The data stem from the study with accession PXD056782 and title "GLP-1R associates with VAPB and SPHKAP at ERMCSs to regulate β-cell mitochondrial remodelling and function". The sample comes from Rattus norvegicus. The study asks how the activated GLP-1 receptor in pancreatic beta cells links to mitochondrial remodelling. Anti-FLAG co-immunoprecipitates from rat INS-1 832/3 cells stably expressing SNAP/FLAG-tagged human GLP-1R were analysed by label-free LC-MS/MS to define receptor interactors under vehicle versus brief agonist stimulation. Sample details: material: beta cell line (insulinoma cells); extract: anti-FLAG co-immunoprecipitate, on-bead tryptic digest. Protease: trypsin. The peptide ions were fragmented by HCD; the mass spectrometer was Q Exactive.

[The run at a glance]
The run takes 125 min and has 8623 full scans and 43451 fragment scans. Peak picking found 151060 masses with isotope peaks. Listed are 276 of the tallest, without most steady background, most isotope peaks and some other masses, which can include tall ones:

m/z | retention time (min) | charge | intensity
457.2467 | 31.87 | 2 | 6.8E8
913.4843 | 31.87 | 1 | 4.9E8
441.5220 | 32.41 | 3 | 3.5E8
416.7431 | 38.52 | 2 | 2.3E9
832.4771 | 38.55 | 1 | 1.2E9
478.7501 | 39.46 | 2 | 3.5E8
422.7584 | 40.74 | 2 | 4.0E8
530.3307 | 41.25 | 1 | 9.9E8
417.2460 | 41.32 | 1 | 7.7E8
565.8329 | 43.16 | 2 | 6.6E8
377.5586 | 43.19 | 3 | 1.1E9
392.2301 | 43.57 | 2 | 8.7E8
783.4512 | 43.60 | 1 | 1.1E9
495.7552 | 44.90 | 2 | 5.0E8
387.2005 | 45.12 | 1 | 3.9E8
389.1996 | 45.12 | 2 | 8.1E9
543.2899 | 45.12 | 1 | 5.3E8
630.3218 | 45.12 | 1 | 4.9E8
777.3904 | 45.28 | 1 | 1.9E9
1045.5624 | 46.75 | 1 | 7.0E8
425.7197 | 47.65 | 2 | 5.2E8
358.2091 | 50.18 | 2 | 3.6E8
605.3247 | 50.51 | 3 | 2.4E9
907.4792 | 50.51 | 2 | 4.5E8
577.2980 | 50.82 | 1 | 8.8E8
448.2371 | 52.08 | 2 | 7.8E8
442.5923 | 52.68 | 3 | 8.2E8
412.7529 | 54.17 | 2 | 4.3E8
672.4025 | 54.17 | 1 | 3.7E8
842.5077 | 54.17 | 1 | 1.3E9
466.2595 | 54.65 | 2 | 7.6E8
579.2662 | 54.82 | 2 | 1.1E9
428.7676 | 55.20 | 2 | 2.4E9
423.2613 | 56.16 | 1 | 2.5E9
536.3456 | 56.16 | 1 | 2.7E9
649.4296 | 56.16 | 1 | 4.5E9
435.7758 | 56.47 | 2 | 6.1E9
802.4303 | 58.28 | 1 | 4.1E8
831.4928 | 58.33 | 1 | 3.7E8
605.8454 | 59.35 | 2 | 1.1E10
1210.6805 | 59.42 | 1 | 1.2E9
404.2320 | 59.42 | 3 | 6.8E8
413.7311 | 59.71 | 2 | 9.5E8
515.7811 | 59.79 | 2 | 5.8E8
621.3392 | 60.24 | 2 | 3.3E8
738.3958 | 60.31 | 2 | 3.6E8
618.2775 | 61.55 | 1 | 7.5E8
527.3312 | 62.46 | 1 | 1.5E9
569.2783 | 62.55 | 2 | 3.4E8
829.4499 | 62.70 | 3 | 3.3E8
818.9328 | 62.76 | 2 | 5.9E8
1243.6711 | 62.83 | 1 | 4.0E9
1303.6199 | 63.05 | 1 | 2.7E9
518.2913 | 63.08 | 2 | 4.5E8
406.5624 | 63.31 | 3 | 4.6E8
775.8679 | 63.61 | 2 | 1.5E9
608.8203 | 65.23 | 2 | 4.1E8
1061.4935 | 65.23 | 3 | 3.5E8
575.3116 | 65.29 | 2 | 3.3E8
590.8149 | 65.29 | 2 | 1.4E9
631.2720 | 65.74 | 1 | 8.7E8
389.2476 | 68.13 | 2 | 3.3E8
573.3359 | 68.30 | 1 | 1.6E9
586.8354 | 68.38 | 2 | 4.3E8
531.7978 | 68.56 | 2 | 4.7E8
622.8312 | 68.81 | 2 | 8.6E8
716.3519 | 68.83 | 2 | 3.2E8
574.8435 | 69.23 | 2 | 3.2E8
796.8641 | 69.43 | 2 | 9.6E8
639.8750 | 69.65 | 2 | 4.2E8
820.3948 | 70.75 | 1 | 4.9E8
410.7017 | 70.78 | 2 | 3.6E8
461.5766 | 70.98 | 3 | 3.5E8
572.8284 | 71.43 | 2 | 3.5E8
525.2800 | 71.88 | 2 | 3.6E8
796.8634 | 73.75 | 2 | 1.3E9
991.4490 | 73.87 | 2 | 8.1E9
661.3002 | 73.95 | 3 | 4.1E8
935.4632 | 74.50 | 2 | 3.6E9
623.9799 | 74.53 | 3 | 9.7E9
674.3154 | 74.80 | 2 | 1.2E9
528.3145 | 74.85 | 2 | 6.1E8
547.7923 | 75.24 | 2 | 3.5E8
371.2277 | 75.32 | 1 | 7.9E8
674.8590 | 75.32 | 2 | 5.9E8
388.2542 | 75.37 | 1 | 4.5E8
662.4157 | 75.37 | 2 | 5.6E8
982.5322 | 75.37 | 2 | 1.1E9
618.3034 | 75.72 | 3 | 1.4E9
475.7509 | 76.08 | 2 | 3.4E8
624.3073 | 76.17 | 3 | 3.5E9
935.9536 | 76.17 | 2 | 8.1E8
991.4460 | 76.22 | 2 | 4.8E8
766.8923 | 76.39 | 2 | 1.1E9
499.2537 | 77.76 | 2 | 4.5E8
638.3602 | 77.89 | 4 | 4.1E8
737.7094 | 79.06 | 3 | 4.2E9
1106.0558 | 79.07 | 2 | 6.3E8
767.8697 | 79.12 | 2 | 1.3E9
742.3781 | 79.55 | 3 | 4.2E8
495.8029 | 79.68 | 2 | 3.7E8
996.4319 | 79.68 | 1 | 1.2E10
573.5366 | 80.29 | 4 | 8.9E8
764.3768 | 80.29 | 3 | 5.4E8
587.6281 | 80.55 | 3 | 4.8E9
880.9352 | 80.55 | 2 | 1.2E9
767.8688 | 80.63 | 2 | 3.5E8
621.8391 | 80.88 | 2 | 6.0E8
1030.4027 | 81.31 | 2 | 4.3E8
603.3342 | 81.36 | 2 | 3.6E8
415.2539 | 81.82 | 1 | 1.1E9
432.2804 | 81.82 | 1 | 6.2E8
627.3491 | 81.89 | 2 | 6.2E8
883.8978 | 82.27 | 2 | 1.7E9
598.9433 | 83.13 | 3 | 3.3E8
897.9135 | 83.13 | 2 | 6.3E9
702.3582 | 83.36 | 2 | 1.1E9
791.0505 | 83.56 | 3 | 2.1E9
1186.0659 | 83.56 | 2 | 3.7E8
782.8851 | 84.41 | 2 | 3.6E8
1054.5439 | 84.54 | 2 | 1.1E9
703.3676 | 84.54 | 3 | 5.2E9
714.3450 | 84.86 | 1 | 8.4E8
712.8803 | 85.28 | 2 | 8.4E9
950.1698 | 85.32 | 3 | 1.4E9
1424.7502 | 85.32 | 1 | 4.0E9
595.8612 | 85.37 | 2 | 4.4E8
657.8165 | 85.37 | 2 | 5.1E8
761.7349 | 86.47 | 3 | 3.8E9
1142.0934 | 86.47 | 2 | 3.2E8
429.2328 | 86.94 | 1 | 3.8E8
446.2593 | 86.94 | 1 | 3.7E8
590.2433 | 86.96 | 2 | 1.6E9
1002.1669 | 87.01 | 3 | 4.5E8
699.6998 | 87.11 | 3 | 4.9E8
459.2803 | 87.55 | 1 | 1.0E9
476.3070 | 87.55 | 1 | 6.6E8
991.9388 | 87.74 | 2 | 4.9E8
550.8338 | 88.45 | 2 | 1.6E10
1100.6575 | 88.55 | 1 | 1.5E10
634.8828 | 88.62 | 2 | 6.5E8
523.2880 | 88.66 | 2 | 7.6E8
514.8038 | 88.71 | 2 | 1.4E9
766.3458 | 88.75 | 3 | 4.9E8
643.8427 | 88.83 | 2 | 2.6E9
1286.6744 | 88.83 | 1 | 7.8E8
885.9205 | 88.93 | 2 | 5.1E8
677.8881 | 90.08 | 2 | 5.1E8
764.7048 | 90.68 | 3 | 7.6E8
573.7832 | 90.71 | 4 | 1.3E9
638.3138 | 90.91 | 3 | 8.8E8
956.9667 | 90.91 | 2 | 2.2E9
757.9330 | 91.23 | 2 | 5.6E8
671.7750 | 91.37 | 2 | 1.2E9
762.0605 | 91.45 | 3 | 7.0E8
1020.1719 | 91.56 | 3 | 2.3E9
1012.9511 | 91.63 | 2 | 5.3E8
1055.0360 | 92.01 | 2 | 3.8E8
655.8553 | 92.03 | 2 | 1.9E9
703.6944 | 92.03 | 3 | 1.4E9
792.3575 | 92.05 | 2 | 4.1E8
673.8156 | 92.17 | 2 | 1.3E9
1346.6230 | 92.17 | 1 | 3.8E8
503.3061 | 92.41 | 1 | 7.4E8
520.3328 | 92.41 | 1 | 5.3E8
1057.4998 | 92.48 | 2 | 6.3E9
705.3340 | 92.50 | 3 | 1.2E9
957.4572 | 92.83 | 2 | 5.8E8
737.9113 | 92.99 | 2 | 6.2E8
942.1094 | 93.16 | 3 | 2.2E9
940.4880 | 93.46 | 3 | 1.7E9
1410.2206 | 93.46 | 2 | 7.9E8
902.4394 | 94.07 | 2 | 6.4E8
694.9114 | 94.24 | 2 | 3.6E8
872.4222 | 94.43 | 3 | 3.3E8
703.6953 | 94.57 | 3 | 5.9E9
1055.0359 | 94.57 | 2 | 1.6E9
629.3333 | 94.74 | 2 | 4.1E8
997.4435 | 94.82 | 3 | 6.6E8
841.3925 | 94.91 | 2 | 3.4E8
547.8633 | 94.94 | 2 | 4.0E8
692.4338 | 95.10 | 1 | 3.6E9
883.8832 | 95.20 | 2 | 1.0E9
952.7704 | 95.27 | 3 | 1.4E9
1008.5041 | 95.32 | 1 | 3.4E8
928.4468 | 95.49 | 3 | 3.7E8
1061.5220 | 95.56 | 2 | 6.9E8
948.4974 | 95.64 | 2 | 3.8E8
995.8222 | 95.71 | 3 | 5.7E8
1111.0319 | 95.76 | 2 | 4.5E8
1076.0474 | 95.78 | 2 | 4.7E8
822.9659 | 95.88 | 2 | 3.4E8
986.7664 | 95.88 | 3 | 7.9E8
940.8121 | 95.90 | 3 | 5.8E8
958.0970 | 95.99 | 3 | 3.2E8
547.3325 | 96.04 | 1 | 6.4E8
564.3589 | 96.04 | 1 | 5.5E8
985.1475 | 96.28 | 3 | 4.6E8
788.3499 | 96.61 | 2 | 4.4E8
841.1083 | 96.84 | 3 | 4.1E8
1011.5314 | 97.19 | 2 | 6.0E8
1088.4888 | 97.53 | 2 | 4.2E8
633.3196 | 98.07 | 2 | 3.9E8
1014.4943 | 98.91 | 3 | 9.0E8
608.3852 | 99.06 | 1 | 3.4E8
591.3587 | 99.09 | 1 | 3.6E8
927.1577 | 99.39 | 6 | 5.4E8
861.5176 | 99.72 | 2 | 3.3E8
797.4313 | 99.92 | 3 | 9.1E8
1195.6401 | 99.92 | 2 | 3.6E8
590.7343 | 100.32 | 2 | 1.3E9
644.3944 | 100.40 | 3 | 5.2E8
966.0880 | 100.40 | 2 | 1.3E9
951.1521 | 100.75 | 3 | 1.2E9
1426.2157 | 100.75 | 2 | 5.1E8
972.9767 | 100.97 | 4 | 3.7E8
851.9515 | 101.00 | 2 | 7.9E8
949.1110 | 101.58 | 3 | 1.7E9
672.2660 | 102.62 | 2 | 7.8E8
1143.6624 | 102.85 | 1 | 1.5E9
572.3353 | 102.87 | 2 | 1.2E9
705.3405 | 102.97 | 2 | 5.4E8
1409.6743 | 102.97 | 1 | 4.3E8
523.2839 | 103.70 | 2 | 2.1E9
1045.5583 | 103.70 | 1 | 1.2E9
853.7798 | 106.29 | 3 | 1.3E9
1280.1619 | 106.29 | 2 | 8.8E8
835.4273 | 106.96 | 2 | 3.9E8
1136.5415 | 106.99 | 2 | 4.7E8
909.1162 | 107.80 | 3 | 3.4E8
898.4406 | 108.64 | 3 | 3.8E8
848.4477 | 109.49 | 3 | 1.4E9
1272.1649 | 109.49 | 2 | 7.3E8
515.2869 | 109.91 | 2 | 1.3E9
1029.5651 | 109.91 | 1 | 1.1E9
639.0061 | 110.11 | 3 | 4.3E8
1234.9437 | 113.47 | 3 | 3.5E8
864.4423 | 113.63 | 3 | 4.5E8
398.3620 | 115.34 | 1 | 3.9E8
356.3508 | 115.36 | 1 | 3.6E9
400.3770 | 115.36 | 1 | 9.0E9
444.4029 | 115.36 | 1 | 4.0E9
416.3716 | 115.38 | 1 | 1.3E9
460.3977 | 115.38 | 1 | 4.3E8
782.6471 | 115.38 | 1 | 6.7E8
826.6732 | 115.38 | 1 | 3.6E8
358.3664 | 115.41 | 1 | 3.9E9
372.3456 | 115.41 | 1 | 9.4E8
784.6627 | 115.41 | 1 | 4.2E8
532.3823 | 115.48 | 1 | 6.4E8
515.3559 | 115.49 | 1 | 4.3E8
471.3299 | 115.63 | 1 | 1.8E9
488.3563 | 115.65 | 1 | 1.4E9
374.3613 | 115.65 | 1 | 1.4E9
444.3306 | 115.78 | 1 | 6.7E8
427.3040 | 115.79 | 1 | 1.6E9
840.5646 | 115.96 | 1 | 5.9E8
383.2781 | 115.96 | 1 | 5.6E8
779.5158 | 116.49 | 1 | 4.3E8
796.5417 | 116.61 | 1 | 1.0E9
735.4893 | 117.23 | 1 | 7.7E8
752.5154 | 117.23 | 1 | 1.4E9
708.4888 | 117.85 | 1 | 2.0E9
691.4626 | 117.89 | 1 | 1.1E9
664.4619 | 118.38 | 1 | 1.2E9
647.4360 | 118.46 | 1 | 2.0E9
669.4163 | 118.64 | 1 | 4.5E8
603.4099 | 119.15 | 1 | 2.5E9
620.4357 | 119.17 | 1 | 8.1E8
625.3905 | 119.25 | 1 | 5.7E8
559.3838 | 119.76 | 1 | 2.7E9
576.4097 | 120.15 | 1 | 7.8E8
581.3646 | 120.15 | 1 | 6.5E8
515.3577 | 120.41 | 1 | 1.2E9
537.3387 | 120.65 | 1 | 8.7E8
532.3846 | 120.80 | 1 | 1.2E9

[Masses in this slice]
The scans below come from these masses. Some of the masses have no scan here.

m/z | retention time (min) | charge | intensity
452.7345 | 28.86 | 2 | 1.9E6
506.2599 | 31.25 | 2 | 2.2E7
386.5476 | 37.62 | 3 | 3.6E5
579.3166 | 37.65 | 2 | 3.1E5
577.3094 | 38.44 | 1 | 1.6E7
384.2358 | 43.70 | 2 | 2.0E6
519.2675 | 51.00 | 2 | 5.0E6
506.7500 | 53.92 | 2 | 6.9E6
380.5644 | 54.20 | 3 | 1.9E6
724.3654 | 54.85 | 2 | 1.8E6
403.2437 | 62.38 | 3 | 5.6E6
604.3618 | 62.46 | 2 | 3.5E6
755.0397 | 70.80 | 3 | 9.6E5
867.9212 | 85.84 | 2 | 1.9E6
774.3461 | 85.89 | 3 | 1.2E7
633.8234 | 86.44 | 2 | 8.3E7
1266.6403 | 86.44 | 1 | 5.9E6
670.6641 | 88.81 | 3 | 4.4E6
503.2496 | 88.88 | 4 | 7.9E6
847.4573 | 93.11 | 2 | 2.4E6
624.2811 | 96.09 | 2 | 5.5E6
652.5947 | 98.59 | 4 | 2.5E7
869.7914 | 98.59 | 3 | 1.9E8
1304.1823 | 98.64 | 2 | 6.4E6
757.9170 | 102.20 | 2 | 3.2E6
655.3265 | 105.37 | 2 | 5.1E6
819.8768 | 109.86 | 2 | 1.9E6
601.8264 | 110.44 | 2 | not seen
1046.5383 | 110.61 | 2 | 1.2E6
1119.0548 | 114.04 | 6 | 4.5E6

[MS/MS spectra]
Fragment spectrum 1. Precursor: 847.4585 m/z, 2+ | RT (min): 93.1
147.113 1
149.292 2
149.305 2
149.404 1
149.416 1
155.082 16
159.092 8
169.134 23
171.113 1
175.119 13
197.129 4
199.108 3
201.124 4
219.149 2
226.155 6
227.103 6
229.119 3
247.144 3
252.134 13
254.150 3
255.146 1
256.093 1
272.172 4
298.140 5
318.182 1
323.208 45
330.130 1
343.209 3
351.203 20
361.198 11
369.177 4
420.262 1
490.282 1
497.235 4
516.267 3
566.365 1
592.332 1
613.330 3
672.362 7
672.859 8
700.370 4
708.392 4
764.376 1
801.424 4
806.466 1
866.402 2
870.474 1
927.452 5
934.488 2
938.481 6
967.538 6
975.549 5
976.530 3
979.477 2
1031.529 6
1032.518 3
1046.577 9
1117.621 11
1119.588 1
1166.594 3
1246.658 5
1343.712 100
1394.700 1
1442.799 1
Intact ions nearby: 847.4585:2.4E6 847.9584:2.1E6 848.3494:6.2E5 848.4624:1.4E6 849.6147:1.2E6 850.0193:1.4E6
Suggested sequence: PGPVPEAAQPFLFAPR [99%]
What each peak is: {"155.082": "b2", "169.134": "internal PV-CO", "175.119": "y1", "197.129": "internal PV", "199.108": "internal PE-CO", "227.103": "internal PE", "252.134": "b3", "254.150": "internal GPV", "255.146": "y2-NH3", "272.172": "y2", "298.140": "internal PEA", "323.208": "a4", "343.209": "y3", "351.203": "b4", "369.177": "internal PEAA", "490.282": "y4", "497.235": "internal PEAAQ", "672.362": "y12++", "672.859": "y12++ M+1", "927.452": "b10-NH3", "975.549": "y8", "1046.577": "y9", "1117.621": "y10", "1246.658": "y11", "1343.712": "y12"}

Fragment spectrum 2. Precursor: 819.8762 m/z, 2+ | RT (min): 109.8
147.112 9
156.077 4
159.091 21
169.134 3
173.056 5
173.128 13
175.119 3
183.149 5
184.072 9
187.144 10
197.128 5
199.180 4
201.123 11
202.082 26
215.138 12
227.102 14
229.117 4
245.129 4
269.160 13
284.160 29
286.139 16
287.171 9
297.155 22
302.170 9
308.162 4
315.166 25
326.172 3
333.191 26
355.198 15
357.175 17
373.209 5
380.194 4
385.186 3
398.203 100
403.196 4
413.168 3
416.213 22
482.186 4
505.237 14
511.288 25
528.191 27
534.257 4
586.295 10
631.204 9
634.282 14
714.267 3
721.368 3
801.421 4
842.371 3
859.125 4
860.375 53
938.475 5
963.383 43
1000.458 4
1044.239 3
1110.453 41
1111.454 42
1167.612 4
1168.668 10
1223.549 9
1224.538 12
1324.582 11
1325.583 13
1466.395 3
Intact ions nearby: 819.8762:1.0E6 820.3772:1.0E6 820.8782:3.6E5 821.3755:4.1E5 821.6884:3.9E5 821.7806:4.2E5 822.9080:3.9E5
Suggested sequence: (carb)-ASLTLFCPEEGDWK [85%]
What each peak is: {"147.112": "y1", "159.091": "immonium W", "173.056": "internal GD", "173.128": "internal SL-CO", "184.072": "b2-H2O", "187.144": "internal LT-CO", "197.128": "internal LT-H2O", "201.123": "internal SL", "202.082": "b2", "215.138": "internal LT", "227.102": "internal PE", "284.160": "internal SLT-H2O", "287.171": "a3", "297.155": "b3-H2O", "302.170": "internal SLT", "315.166": "b3", "333.191": "y2", "398.203": "b4-H2O", "413.168": "internal PEEG", "416.213": "b4", "505.237": "y4", "511.288": "b5-H2O", "528.191": "internal PEEGD", "634.282": "y5", "714.267": "internal PEEGDW", "842.371": "y7-H2O", "860.375": "y7", "963.383": "y8", "1110.453": "y9", "1111.454": "y9 M+1", "1324.582": "y11", "1325.583": "y11 M+1"}

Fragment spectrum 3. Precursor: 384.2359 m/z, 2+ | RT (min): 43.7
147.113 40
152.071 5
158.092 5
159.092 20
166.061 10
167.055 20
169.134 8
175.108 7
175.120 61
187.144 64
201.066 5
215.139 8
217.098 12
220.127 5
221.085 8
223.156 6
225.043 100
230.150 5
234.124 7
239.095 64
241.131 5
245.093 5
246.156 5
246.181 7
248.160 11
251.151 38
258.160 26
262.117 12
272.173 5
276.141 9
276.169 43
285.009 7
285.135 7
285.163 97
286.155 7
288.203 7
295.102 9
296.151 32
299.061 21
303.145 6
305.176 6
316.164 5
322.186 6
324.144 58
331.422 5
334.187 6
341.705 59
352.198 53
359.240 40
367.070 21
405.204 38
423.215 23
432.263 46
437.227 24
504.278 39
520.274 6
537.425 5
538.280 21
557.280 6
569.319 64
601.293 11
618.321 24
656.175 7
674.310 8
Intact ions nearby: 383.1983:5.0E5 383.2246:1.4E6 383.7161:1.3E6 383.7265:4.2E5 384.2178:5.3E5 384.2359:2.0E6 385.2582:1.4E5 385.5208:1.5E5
Suggested sequence: no confident match

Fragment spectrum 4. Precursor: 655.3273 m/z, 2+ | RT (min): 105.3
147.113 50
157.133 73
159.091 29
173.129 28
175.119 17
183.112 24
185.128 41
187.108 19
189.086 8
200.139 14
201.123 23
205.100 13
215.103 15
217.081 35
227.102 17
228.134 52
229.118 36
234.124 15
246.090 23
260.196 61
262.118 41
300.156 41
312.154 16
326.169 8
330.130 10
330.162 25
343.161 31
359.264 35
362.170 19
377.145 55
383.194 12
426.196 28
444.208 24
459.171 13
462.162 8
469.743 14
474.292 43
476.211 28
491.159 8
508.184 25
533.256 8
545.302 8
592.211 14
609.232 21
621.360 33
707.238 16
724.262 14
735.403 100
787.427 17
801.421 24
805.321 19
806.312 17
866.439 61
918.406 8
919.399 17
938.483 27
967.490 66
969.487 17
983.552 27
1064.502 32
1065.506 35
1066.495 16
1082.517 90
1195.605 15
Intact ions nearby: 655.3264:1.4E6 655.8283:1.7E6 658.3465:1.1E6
Suggested sequence: (carb)-ALDTMNFDVIK [85%]
What each peak is: {"147.113": "y1", "187.108": "internal DV-CO", "189.086": "internal DT-CO", "200.139": "a2", "201.123": "internal LD-CO", "215.103": "internal DV", "217.081": "internal DT", "228.134": "b2", "229.118": "internal LD", "234.124": "internal NF-CO", "246.090": "internal MN", "260.196": "y2", "262.118": "internal NF", "312.154": "internal LDT-H2O", "330.162": "internal LDT", "343.161": "b3", "359.264": "y3", "362.170": "internal FDV", "377.145": "internal NFD", "426.196": "b4-H2O", "444.208": "b4", "462.162": "internal DTMN", "474.292": "y4", "476.211": "internal NFDV", "508.184": "internal MNFD", "621.360": "y5", "735.403": "y6", "866.439": "y7", "967.490": "y8", "1064.502": "y9-H2O", "1065.506": "y9-H2O M+1", "1082.517": "y9", "1195.605": "y10"}

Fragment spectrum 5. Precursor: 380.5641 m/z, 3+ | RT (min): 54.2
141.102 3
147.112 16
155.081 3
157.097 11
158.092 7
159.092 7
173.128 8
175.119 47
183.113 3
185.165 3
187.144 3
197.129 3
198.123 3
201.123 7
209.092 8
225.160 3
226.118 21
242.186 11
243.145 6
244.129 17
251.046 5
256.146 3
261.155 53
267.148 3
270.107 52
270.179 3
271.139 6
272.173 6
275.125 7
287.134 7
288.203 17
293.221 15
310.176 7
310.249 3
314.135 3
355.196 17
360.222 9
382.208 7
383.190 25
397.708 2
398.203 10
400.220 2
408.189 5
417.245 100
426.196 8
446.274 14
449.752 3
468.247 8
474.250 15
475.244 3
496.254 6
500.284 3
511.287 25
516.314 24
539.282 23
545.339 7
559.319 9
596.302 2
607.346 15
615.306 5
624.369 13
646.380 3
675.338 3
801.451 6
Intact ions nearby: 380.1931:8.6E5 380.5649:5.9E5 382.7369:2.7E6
Suggested sequence: LKPGDLVGVNK [99%]
What each peak is: {"147.112": "y1", "225.160": "b2-NH3", "242.186": "b2", "243.145": "y2-H2O", "244.129": "y2-NH3", "256.146": "b5++", "261.155": "y2", "270.107": "internal PGD", "270.179": "internal LVG", "271.139": "internal GVN", "360.222": "y3", "383.190": "internal PGDL", "398.203": "internal KPGD", "400.220": "y4-NH3", "417.245": "y4", "449.752": "y9++", "511.287": "b5", "516.314": "y5", "539.282": "internal PGDLVG", "607.346": "b6-NH3", "624.369": "b6", "801.451": "y8"}

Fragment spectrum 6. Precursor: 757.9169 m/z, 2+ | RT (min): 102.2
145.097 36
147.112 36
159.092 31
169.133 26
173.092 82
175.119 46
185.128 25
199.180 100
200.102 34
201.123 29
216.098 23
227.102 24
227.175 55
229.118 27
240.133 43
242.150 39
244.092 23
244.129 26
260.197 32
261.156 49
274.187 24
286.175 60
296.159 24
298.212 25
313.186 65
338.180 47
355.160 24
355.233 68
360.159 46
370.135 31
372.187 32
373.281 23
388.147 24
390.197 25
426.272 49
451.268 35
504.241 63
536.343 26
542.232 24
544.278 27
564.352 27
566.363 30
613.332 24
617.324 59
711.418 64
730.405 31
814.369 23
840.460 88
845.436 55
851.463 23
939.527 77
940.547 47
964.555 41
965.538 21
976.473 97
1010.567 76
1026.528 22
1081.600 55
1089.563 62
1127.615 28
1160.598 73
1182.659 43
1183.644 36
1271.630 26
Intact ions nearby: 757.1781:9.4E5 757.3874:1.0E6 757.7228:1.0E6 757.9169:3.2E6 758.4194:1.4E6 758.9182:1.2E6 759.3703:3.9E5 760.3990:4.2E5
Suggested sequence: LLQALMDILNEKN [99%]
What each peak is: {"199.180": "a2", "227.175": "b2", "244.129": "y2-NH3", "261.156": "y2", "313.186": "internal LQA", "355.233": "b3", "360.159": "internal LMD", "372.187": "y3-H2O", "390.197": "y3", "426.272": "b4", "504.241": "y4", "617.324": "y5", "730.405": "y6", "845.436": "y7", "976.473": "y8", "1089.563": "y9", "1160.598": "y10", "1271.630": "y11-NH3"}

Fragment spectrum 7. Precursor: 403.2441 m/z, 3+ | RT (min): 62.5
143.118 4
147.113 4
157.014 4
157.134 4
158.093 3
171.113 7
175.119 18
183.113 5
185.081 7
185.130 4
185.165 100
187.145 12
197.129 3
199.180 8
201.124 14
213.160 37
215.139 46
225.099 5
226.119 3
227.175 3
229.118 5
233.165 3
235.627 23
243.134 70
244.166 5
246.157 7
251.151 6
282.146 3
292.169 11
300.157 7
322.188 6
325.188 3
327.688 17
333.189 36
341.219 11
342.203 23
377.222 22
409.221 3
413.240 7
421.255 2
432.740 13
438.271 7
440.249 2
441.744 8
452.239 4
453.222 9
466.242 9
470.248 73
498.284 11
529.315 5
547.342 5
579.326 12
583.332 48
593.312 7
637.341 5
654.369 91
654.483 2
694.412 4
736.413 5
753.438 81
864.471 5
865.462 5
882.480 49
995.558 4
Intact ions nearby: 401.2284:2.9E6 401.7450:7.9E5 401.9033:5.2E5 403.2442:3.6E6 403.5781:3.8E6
Suggested sequence: IVLEVALHSAR [99%]
What each peak is: {"143.118": "internal VA-CO", "157.134": "internal AL-CO", "158.093": "y1-NH3", "171.113": "internal VA", "175.119": "y1", "185.130": "internal AL", "185.165": "a2", "201.124": "internal EV-CO", "213.160": "b2", "215.139": "internal LE-CO", "225.099": "internal HS", "229.118": "internal EV", "235.627": "y4++", "243.134": "internal LE", "246.157": "y2", "251.151": "internal LH", "282.146": "internal EVA-H2O", "292.169": "y5++", "300.157": "internal EVA", "322.188": "internal ALH", "327.688": "y6++", "333.189": "y3", "342.203": "internal VLE", "377.222": "y7++", "409.221": "internal ALHS", "413.240": "internal LEVA", "421.255": "internal VALH", "432.740": "y8-H2O++", "438.271": "b8++", "441.744": "y8++", "452.239": "y4-H2O", "453.222": "y4-NH3", "470.248": "y4", "498.284": "y9++", "583.332": "y5", "637.341": "y6-NH3", "654.369": "y6", "736.413": "y7-NH3", "753.438": "y7", "864.471": "y8-H2O", "865.462": "y8-NH3", "882.480": "y8", "995.558": "y9"}

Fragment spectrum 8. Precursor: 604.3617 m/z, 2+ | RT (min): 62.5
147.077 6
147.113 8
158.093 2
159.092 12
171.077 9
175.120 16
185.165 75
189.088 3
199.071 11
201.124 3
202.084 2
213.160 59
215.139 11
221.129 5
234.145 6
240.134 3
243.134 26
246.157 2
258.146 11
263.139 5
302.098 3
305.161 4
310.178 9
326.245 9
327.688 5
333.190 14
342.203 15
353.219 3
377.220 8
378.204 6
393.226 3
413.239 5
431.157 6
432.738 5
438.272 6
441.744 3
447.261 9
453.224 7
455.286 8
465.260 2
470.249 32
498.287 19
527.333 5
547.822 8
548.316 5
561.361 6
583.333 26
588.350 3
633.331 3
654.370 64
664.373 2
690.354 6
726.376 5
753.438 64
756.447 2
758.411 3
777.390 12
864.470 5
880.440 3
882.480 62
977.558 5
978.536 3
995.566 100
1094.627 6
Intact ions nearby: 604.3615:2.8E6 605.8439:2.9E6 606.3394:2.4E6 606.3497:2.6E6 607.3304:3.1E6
The same neutral mass as scan 7, at another charge and at about the same time. The peaks in common include scan 7's y6, y6++, y7, y7++, y8, y8++, y9 and y9++.
Suggested sequence: IVLEVALHSAR [99%]
What each peak is: {"158.093": "y1-NH3", "175.120": "y1", "185.165": "a2", "213.160": "b2", "215.139": "internal LE-CO", "243.134": "internal LE", "246.157": "y2", "326.245": "b3", "327.688": "y6++", "333.190": "y3", "342.203": "internal VLE", "377.220": "y7++", "413.239": "internal LEVA", "432.738": "y8-H2O++", "438.272": "b8++", "441.744": "y8++", "453.224": "y4-NH3", "455.286": "b4", "470.249": "y4", "498.287": "y9++", "547.822": "y10++", "583.333": "y5", "654.370": "y6", "753.438": "y7", "864.470": "y8-H2O", "882.480": "y8", "977.558": "y9-H2O", "978.536": "y9-NH3", "995.566": "y9", "1094.627": "y10"}

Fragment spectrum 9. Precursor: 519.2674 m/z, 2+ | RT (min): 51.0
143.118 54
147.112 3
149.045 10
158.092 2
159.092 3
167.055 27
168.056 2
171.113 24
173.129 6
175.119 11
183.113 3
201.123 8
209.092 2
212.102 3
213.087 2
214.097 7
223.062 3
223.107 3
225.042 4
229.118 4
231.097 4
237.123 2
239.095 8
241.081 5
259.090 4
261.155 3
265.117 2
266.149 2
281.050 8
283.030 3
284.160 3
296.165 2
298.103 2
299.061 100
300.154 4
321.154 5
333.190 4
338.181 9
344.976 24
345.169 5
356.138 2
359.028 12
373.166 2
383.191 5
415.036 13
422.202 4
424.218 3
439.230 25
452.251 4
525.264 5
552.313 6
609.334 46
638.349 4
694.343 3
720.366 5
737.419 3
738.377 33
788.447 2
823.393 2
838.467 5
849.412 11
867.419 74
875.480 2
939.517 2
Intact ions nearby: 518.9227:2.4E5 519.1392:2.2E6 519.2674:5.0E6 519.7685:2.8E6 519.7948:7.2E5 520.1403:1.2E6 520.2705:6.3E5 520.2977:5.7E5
Suggested sequence: AVEEGLTYR [99%]
What each peak is: {"143.118": "a2", "158.092": "y1-NH3", "171.113": "b2", "175.119": "y1", "201.123": "internal VE-CO", "229.118": "internal VE", "231.097": "internal EE-CO", "237.123": "internal TY-CO", "241.081": "internal EE-H2O", "259.090": "internal EE", "265.117": "internal TY", "296.165": "y5-H2O++", "300.154": "b3", "321.154": "y2-NH3", "338.181": "y2", "422.202": "y3-NH3", "439.230": "y3", "552.313": "y4", "609.334": "y5", "720.366": "y6-H2O", "738.377": "y6", "849.412": "y7-H2O", "867.419": "y7"}

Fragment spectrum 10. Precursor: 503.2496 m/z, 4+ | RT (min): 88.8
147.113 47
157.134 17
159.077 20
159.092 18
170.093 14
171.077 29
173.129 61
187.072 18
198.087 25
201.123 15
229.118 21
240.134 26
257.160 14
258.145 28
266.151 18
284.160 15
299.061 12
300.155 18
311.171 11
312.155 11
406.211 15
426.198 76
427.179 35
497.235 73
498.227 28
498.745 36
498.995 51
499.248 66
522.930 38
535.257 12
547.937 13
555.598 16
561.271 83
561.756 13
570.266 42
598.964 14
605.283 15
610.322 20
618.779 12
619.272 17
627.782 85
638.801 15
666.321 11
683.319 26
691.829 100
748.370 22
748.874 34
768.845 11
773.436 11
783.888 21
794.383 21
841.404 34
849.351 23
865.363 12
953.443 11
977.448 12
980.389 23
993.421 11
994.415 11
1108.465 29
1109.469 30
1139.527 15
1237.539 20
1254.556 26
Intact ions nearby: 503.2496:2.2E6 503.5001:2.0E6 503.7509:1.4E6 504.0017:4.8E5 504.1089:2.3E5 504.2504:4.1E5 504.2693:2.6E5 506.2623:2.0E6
Suggested sequence: QSIDALKDWFRDEMQK [99%]
What each peak is: {"147.113": "y1", "159.077": "internal DA-CO", "159.092": "immonium W", "173.129": "internal SI-CO", "187.072": "internal DA", "198.087": "b2-H2O", "201.123": "internal SI", "229.118": "internal ID", "257.160": "y2-H2O", "258.145": "y2-NH3", "300.155": "internal IDA", "311.171": "b3-H2O", "312.155": "b3-NH3", "406.211": "y3", "426.198": "b4-H2O", "427.179": "b4-NH3", "497.235": "b5-H2O", "498.745": "prec-H2O++++", "498.995": "prec-NH3++++", "499.248": "y11+++", "522.930": "y12+++", "535.257": "y4", "561.271": "y13+++", "561.756": "y8-NH3++", "570.266": "y8++", "598.964": "y14+++", "605.283": "internal DWFR", "610.322": "b6-H2O", "618.779": "y9-H2O++", "619.272": "y9-NH3++", "627.782": "y9++", "683.319": "y10-NH3++", "691.829": "y10++", "748.370": "y11++", "748.874": "y11++ M+1", "783.888": "y12++", "794.383": "b13-NH3++", "841.404": "y13++", "953.443": "y7", "1139.527": "y8", "1237.539": "y9-NH3", "1254.556": "y9"}

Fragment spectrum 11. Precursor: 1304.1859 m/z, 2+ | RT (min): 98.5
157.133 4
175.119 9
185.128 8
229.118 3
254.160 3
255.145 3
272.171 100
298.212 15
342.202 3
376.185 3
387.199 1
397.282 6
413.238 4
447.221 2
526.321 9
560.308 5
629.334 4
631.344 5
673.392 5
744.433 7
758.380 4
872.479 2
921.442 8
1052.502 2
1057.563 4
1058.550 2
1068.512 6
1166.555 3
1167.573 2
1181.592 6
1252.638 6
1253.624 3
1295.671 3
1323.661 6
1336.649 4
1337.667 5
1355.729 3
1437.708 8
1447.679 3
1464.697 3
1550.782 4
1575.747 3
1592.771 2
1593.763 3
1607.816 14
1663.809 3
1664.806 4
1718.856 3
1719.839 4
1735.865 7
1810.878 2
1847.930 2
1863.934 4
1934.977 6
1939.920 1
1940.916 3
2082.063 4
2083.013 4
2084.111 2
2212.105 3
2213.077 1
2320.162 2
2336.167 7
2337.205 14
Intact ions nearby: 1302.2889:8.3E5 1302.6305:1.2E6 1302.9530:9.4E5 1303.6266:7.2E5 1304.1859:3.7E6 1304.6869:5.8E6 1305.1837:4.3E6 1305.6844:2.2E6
Suggested sequence: AIIVEFAQQGLNAALFYENKDPR [99%]
What each peak is: {"157.133": "a2", "175.119": "y1", "185.128": "b2", "229.118": "internal VE", "254.160": "y2-H2O", "255.145": "y2-NH3", "272.171": "y2", "298.212": "b3", "342.202": "internal IVE", "376.185": "internal VEF", "387.199": "y3", "397.282": "b4", "447.221": "internal VEFA", "526.321": "b5", "629.334": "y5", "673.392": "b6", "744.433": "b7", "758.380": "y6", "872.479": "b8", "921.442": "y7", "1057.563": "b10", "1068.512": "y8", "1181.592": "y9", "1252.638": "y10", "1295.671": "prec-NH3++", "1323.661": "y11", "1355.729": "b13", "1437.708": "y12", "1550.782": "y13", "1607.816": "y14", "1718.856": "y15-NH3", "1735.865": "y15", "1863.934": "y16", "1934.977": "y17", "2082.063": "y18", "2336.167": "b21"}

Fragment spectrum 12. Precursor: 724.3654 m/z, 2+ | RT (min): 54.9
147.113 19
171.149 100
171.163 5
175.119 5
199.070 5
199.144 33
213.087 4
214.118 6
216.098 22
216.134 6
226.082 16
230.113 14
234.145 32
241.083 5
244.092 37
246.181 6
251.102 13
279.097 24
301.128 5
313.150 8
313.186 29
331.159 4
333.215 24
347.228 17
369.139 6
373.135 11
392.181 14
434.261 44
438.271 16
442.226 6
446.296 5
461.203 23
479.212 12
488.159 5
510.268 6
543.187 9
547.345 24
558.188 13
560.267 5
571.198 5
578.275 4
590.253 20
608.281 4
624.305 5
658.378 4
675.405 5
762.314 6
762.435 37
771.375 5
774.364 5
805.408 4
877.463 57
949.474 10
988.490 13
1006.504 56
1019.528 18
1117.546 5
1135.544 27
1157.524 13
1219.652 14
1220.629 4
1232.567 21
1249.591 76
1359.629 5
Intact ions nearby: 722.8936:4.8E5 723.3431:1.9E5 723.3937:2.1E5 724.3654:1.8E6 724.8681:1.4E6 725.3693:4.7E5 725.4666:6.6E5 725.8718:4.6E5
Suggested sequence: VVNEEDSQLSLSK [99%]
What each peak is: {"147.113": "y1", "171.149": "a2", "199.144": "b2", "214.118": "internal VN", "216.098": "internal SQ", "216.134": "y2-H2O", "226.082": "internal NE-H2O", "234.145": "y2", "244.092": "internal NE", "313.186": "b3", "347.228": "y3", "373.135": "internal NEE", "434.261": "y4", "442.226": "b4", "488.159": "internal NEED", "547.345": "y5", "658.378": "y6-NH3", "675.405": "y6", "762.435": "y7", "877.463": "y8", "988.490": "y9-H2O", "1006.504": "y9", "1117.546": "y10-H2O", "1135.544": "y10", "1232.567": "y11-NH3", "1249.591": "y11"}

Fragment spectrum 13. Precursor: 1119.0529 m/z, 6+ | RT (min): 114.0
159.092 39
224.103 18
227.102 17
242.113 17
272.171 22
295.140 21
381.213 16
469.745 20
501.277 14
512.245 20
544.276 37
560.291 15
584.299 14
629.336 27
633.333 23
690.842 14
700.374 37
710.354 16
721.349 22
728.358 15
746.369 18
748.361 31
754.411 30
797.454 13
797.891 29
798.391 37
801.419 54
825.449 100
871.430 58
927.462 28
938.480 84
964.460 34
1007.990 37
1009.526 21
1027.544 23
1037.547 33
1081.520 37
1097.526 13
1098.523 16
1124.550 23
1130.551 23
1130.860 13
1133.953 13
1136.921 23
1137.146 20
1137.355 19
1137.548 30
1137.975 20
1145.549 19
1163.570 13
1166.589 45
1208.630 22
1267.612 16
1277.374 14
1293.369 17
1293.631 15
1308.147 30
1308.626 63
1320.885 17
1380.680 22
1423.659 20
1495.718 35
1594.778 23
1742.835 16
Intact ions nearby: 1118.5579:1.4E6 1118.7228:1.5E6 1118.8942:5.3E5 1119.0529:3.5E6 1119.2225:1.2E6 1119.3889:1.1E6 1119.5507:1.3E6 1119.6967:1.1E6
Suggested sequence: none found

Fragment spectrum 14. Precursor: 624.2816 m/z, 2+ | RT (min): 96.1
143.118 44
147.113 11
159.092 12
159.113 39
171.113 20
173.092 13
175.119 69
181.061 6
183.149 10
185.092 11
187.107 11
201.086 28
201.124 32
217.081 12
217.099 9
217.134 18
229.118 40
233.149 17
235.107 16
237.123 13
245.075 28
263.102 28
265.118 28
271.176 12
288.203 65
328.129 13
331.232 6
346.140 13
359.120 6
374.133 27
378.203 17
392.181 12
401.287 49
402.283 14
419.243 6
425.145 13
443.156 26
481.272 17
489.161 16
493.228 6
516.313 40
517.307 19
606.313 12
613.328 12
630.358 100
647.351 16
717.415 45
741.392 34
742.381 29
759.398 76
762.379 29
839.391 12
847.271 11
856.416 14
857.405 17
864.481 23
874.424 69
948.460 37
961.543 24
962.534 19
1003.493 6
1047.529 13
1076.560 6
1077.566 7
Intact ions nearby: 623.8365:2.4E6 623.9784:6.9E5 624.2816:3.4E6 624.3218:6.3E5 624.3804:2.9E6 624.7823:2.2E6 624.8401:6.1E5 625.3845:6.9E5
Suggested sequence: (pyro)-QDFDENDILR [99%]
What each peak is: {"175.119": "y1", "201.124": "internal DI-CO", "217.081": "internal DE-CO", "229.118": "internal DI", "235.107": "internal DF-CO", "245.075": "internal DE", "263.102": "internal DF", "271.176": "y2-NH3", "288.203": "y2", "346.140": "a3", "359.120": "internal DEN", "374.133": "b3", "401.287": "y3", "489.161": "b4", "516.313": "y4", "613.328": "y5-NH3", "630.358": "y5", "741.392": "y6-H2O", "759.398": "y6", "847.271": "b7", "856.416": "y7-H2O", "857.405": "y7-NH3", "874.424": "y7"}
Likely interfering peptide: GIDPFSLDALAK (2+), giving y1 147.113, b2 171.113, y3 331.232, y7 717.415, y8 864.481, y10 1076.560

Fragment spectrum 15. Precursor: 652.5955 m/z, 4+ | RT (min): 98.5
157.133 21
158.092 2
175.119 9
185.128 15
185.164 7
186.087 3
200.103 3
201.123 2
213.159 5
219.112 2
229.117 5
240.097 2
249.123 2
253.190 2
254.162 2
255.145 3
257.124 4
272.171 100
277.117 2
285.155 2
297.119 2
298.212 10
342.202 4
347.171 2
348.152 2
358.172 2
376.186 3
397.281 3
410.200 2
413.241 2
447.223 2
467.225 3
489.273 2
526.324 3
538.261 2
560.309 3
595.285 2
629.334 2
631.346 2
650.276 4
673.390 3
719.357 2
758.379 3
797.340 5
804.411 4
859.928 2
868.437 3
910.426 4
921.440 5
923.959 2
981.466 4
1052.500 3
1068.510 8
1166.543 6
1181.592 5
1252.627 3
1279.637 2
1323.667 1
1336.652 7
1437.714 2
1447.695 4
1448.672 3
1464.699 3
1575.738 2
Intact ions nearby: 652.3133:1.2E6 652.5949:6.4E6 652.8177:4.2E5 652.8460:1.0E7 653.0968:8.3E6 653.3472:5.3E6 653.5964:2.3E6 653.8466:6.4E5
The same neutral mass as scan 11, at another charge and at about the same time. Shared peaks include that scan's y5, y6, y7, y8, y9, y10, y11 and y12.
Suggested sequence: AIIVEFAQQGLNAALFYENKDPR [99%]
What each peak is: {"157.133": "a2", "158.092": "y1-NH3", "175.119": "y1", "185.128": "b2", "185.164": "internal IV-CO", "186.087": "internal QG", "200.103": "internal AQ", "201.123": "internal VE-CO", "213.159": "internal IV", "219.112": "internal FA", "229.117": "internal VE", "249.123": "internal EF-CO", "254.162": "y2-H2O", "255.145": "y2-NH3", "257.124": "internal QQ", "272.171": "y2", "277.117": "internal EF", "285.155": "internal GLN", "298.212": "b3", "342.202": "internal IVE", "347.171": "internal FAQ", "348.152": "internal EFA", "358.172": "internal NKD", "376.186": "internal VEF", "397.281": "b4", "447.223": "internal VEFA", "489.273": "internal IVEF", "526.324": "b5", "629.334": "y5", "673.390": "b6", "719.357": "y12++", "758.379": "y6", "804.411": "y14++", "859.928": "y15-NH3++", "868.437": "y15++", "921.440": "y7", "923.959": "y16-NH3++", "1068.510": "y8", "1181.592": "y9", "1252.627": "y10", "1323.667": "y11", "1437.714": "y12"}

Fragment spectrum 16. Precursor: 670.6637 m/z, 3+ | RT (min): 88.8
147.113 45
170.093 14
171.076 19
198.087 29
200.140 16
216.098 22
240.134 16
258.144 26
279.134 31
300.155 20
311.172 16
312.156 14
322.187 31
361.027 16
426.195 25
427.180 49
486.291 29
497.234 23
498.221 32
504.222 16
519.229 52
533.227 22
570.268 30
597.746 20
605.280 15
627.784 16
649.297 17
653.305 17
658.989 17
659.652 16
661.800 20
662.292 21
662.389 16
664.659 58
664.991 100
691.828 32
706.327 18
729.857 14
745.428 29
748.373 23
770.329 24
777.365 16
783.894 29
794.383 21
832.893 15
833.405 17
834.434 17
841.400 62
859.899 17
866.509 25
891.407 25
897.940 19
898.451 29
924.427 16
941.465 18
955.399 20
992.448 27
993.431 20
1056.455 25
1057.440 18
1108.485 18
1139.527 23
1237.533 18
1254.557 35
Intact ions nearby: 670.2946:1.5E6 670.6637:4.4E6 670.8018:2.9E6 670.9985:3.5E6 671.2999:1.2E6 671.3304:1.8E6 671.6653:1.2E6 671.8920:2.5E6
Same neutral mass as scan 10, at another charge and at about the same time. The peaks in common include scan 10's y8, y8++, y9, y9++, y10++, y11++, y12++ and y13++.
Suggested sequence: QSIDALKDWFRDEMQK [99%]
What each peak is: {"147.113": "y1", "198.087": "b2-H2O", "216.098": "b2", "258.144": "y2-NH3", "300.155": "internal IDA", "311.172": "b3-H2O", "312.156": "b3-NH3", "426.195": "b4-H2O", "427.180": "b4-NH3", "497.234": "b5-H2O", "498.221": "b5-NH3", "570.268": "y8++", "605.280": "internal DWFR", "627.784": "y9++", "664.659": "prec-H2O+++", "664.991": "prec-NH3+++", "691.828": "y10++", "729.857": "b12-NH3++", "748.373": "y11++", "783.894": "y12++", "794.383": "b13-NH3++", "832.893": "y13-NH3++", "841.400": "y13++", "859.899": "b14-NH3++", "897.940": "y14++", "941.465": "y15++", "1139.527": "y8", "1237.533": "y9-NH3", "1254.557": "y9"}

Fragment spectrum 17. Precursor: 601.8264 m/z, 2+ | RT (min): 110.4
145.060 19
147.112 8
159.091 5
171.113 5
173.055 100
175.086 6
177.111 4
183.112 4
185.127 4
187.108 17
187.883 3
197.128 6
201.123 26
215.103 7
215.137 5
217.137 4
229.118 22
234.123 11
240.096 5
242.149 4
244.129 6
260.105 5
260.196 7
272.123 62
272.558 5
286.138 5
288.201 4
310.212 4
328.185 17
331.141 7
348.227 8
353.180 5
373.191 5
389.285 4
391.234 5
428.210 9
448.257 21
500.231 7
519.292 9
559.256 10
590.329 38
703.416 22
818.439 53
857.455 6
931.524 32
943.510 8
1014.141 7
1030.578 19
Suggested sequence: (carb)-EVLDIAAGMIK [90%]
What each peak is: {"145.060": "a1", "147.112": "y1", "173.055": "b1", "185.127": "internal IA", "201.123": "internal LD-CO", "229.118": "internal LD", "244.129": "a2", "260.105": "internal AGM", "260.196": "y2", "272.123": "b2", "328.185": "internal VLD", "331.141": "internal AAGM", "373.191": "internal AGMI", "391.234": "y3", "448.257": "y4", "500.231": "b4", "519.292": "y5", "590.329": "y6", "703.416": "y7", "818.439": "y8", "931.524": "y9"}

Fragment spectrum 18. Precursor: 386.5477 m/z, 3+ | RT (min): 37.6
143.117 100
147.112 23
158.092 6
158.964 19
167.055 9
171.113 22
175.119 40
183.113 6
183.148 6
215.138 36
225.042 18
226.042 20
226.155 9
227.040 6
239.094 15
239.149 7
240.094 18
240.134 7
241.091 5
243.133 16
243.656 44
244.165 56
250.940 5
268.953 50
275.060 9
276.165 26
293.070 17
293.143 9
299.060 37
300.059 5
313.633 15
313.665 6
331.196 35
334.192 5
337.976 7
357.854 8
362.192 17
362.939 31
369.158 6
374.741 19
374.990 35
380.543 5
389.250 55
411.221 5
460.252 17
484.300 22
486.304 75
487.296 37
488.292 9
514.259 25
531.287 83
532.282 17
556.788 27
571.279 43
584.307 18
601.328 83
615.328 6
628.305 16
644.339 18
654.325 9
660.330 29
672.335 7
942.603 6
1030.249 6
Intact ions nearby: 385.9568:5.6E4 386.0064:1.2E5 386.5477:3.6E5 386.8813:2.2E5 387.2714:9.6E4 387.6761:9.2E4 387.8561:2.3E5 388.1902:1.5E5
Suggested sequence: VREEGTPLTR [99%]
What each peak is: {"158.092": "y1-NH3", "175.119": "y1", "239.149": "b2-NH3", "243.656": "y4++", "276.165": "y2", "380.543": "prec-H2O+++", "389.250": "y3", "486.304": "y4", "514.259": "b4", "571.279": "b5", "644.339": "a6", "654.325": "b6-H2O", "672.335": "b6"}

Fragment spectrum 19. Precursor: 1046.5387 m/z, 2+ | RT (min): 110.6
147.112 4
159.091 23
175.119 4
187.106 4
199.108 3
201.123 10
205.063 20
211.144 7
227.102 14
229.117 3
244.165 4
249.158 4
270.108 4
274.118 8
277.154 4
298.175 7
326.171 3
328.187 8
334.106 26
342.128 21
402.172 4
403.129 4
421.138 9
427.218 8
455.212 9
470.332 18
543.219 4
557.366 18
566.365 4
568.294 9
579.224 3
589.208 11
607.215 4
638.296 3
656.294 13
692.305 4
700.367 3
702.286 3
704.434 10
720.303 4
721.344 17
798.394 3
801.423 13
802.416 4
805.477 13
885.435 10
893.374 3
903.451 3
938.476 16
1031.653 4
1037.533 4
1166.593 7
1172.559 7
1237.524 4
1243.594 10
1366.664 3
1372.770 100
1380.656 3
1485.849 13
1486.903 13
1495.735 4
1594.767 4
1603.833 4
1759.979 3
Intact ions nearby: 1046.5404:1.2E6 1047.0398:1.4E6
Suggested sequence: M(ox)GESWIPEDLLTFSPILK [99%]
What each peak is: {"147.112": "y1", "159.091": "immonium W", "199.108": "internal PE-CO", "201.123": "internal DL-CO", "205.063": "b2", "211.144": "internal IP", "227.102": "internal PE", "229.117": "internal DL", "270.108": "b3-CH4SO", "274.118": "internal SW", "298.175": "internal SPI", "334.106": "b3", "342.128": "internal PED", "403.129": "b4-H2O", "421.138": "b4", "455.212": "internal IPED", "470.332": "y4", "543.219": "b5-CH4SO", "557.366": "y5", "568.294": "internal PEDLL", "579.224": "a5", "589.208": "b5-H2O", "607.215": "b5", "692.305": "a6", "702.286": "b6-H2O", "704.434": "y6", "720.303": "b6", "805.477": "y7", "1031.653": "y9", "1037.533": "prec-H2O++", "1372.770": "y12", "1485.849": "y13"}

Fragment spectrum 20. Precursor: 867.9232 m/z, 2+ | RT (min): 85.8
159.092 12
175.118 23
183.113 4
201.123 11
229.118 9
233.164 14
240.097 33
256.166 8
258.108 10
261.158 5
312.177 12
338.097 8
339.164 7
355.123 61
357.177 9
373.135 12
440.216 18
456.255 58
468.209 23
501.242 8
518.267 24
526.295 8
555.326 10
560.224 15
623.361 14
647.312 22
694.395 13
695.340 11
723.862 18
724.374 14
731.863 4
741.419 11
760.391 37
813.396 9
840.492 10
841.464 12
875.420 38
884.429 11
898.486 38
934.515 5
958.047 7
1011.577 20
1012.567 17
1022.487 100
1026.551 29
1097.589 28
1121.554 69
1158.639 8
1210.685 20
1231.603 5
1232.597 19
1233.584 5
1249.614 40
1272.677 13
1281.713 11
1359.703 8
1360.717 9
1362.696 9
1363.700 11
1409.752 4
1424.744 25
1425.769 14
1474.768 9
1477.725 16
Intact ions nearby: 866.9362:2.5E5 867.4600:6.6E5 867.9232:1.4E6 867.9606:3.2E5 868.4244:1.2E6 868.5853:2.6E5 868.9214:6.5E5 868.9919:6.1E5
Suggested sequence: EQDLQVFDLETQNR [90%]
What each peak is: {"175.118": "y1", "201.123": "internal DL-CO", "229.118": "internal DL", "240.097": "b2-H2O", "258.108": "b2", "355.123": "b3-H2O", "357.177": "internal QDL", "373.135": "b3", "468.209": "b4-H2O", "501.242": "y4-NH3", "518.267": "y4", "647.312": "y5", "695.340": "b6-H2O", "760.391": "y6", "875.420": "y7", "1022.487": "y8", "1121.554": "y9", "1231.603": "y10-H2O", "1232.597": "y10-NH3", "1249.614": "y10", "1362.696": "y11", "1363.700": "y11 M+1", "1477.725": "y12"}

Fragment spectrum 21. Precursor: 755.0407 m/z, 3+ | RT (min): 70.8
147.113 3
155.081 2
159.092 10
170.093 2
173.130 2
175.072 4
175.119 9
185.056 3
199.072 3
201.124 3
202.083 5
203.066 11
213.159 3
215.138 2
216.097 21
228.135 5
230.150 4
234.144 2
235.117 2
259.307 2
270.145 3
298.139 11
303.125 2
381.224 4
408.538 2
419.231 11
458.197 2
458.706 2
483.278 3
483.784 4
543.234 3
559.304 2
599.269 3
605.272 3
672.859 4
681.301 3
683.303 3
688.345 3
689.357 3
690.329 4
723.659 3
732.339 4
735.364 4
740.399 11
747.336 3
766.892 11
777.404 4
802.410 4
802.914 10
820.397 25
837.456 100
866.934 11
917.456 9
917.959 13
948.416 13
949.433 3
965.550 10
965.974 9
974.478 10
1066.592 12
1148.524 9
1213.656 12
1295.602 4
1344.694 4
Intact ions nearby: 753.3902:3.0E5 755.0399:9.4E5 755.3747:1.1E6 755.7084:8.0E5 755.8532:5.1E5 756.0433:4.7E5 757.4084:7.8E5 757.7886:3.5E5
Suggested sequence: DSLNTEASTMFTKPPQSGPVR [99%]
What each peak is: {"155.081": "internal GP", "175.072": "a2", "175.119": "y1", "185.056": "b2-H2O", "201.124": "internal SL", "203.066": "b2", "216.097": "internal NT", "228.135": "internal LN", "230.150": "internal TK", "298.139": "b3-H2O", "419.231": "y8++", "483.278": "y9++", "672.859": "y12++", "740.399": "y7", "766.892": "y14++", "802.410": "y15++", "837.456": "y8", "866.934": "y16++", "917.456": "y17++", "917.959": "y17++ M+1", "965.550": "y9", "965.974": "y18-NH3++", "974.478": "y18++", "1066.592": "y10", "1213.656": "y11", "1344.694": "y12"}

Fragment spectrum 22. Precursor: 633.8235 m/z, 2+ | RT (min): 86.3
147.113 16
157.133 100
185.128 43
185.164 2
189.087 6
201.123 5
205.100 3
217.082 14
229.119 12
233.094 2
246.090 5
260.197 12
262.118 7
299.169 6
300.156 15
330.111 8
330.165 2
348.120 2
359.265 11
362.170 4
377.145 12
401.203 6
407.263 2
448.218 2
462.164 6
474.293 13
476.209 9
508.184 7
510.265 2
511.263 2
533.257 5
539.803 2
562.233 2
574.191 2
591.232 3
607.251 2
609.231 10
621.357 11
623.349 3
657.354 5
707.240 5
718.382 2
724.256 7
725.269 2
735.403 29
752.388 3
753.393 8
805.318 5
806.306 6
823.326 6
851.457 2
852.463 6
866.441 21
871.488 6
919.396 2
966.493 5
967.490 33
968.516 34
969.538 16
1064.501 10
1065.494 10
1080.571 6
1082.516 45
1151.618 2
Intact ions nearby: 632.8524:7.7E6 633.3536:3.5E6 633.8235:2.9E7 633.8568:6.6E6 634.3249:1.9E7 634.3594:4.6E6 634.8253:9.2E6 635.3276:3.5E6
Against scan 4, the neutral mass is about 43.01 Da lighter. Shared peaks include scan 4's y2, y3, y4, y5, y6, y7, y8 and y9. Moved by the same mass: that scan's b2 to 185.128, b3 to 300.156, b4 to 401.203.
Suggested sequence: ALDTMNFDVIK [99%]
What each peak is: {"147.113": "y1", "157.133": "a2", "185.128": "b2", "189.087": "internal DT-CO", "201.123": "internal LD-CO", "205.100": "internal TM-CO", "217.082": "internal DT", "229.119": "internal LD", "233.094": "internal TM", "246.090": "internal MN", "260.197": "y2", "262.118": "internal NF", "300.156": "b3", "330.111": "internal DTM-H2O", "330.165": "internal LDT", "348.120": "internal DTM", "359.265": "y3", "362.170": "internal FDV", "377.145": "internal NFD", "401.203": "b4", "462.164": "internal DTMN", "474.293": "y4", "508.184": "internal MNFD", "621.357": "y5", "718.382": "y6-NH3", "735.403": "y6", "866.441": "y7", "967.490": "y8", "1064.501": "y9-H2O", "1065.494": "y9-NH3", "1082.516": "y9"}
Likely interfering peptide: LALDVEIATYR (2+), giving y4 510.265, y5 623.349, y6 752.388, y7 851.457, y8 966.493

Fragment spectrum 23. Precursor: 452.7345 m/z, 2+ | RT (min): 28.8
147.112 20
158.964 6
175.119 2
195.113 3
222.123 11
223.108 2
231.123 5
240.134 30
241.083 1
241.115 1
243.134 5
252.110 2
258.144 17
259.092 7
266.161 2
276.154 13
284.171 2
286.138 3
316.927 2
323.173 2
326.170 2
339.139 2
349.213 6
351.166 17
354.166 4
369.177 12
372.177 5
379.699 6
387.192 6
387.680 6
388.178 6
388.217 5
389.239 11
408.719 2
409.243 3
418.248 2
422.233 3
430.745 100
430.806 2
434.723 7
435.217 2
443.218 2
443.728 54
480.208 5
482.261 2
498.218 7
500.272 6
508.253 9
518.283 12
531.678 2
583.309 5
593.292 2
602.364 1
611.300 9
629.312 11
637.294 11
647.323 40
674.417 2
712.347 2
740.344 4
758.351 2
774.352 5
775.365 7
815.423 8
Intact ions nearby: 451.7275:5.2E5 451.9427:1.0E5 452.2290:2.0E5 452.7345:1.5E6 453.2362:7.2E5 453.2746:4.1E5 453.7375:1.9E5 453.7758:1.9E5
Suggested sequence: EKEEIEK [50%]; EKEELEK [50%]
What each peak is, taking the likeliest candidate: {"147.112": "y1", "240.134": "b2-H2O", "241.083": "internal EE-H2O", "241.115": "b2-NH3", "243.134": "internal EI", "258.144": "b2", "259.092": "internal EE", "276.154": "y2", "354.166": "internal EEI-H2O", "369.177": "b3-H2O", "372.177": "internal EEI", "379.699": "y6-NH3++", "387.192": "b3", "388.217": "y6++", "389.239": "y3", "443.728": "prec-H2O++", "498.218": "b4-H2O", "500.272": "y4-H2O", "518.283": "y4", "611.300": "b5-H2O", "629.312": "b5", "647.323": "y5", "740.344": "b6-H2O", "758.351": "b6"}

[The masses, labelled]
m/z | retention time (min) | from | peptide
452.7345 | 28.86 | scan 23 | EKEEIEK (I or L uncertain)
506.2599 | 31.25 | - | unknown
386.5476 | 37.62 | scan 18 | VREEGTPLTR
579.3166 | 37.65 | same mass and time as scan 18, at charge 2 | VREEGTPLTR
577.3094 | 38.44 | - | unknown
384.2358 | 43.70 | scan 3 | unknown
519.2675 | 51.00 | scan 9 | AVEEGLTYR
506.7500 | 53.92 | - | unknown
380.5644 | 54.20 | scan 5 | LKPGDLVGVNK
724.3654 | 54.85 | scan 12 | VVNEEDSQLSLSK
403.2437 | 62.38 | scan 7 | IVLEVALHSAR
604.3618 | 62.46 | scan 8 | IVLEVALHSAR
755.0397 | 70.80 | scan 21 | DSLNTEASTMFTKPPQSGPVR
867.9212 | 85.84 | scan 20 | EQDLQVFDLETQNR
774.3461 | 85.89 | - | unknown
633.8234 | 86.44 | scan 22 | ALDTMNFDVIK
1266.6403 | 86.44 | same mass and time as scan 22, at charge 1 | ALDTMNFDVIK
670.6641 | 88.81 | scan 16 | QSIDALKDWFRDEMQK
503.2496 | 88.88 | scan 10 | QSIDALKDWFRDEMQK
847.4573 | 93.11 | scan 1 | PGPVPEAAQPFLFAPR
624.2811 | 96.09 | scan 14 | (pyro)-QDFDENDILR
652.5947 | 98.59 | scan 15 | AIIVEFAQQGLNAALFYENKDPR
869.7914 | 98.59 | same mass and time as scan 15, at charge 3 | AIIVEFAQQGLNAALFYENKDPR
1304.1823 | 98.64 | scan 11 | AIIVEFAQQGLNAALFYENKDPR
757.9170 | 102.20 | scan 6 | LLQALMDILNEKN
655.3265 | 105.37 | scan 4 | (carb)-ALDTMNFDVIK
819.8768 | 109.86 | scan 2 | (carb)-ASLTLFCPEEGDWK
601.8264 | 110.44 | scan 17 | (carb)-EVLDIAAGMIK
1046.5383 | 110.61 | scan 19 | M(ox)GESWIPEDLLTFSPILK
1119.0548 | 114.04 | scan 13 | unknown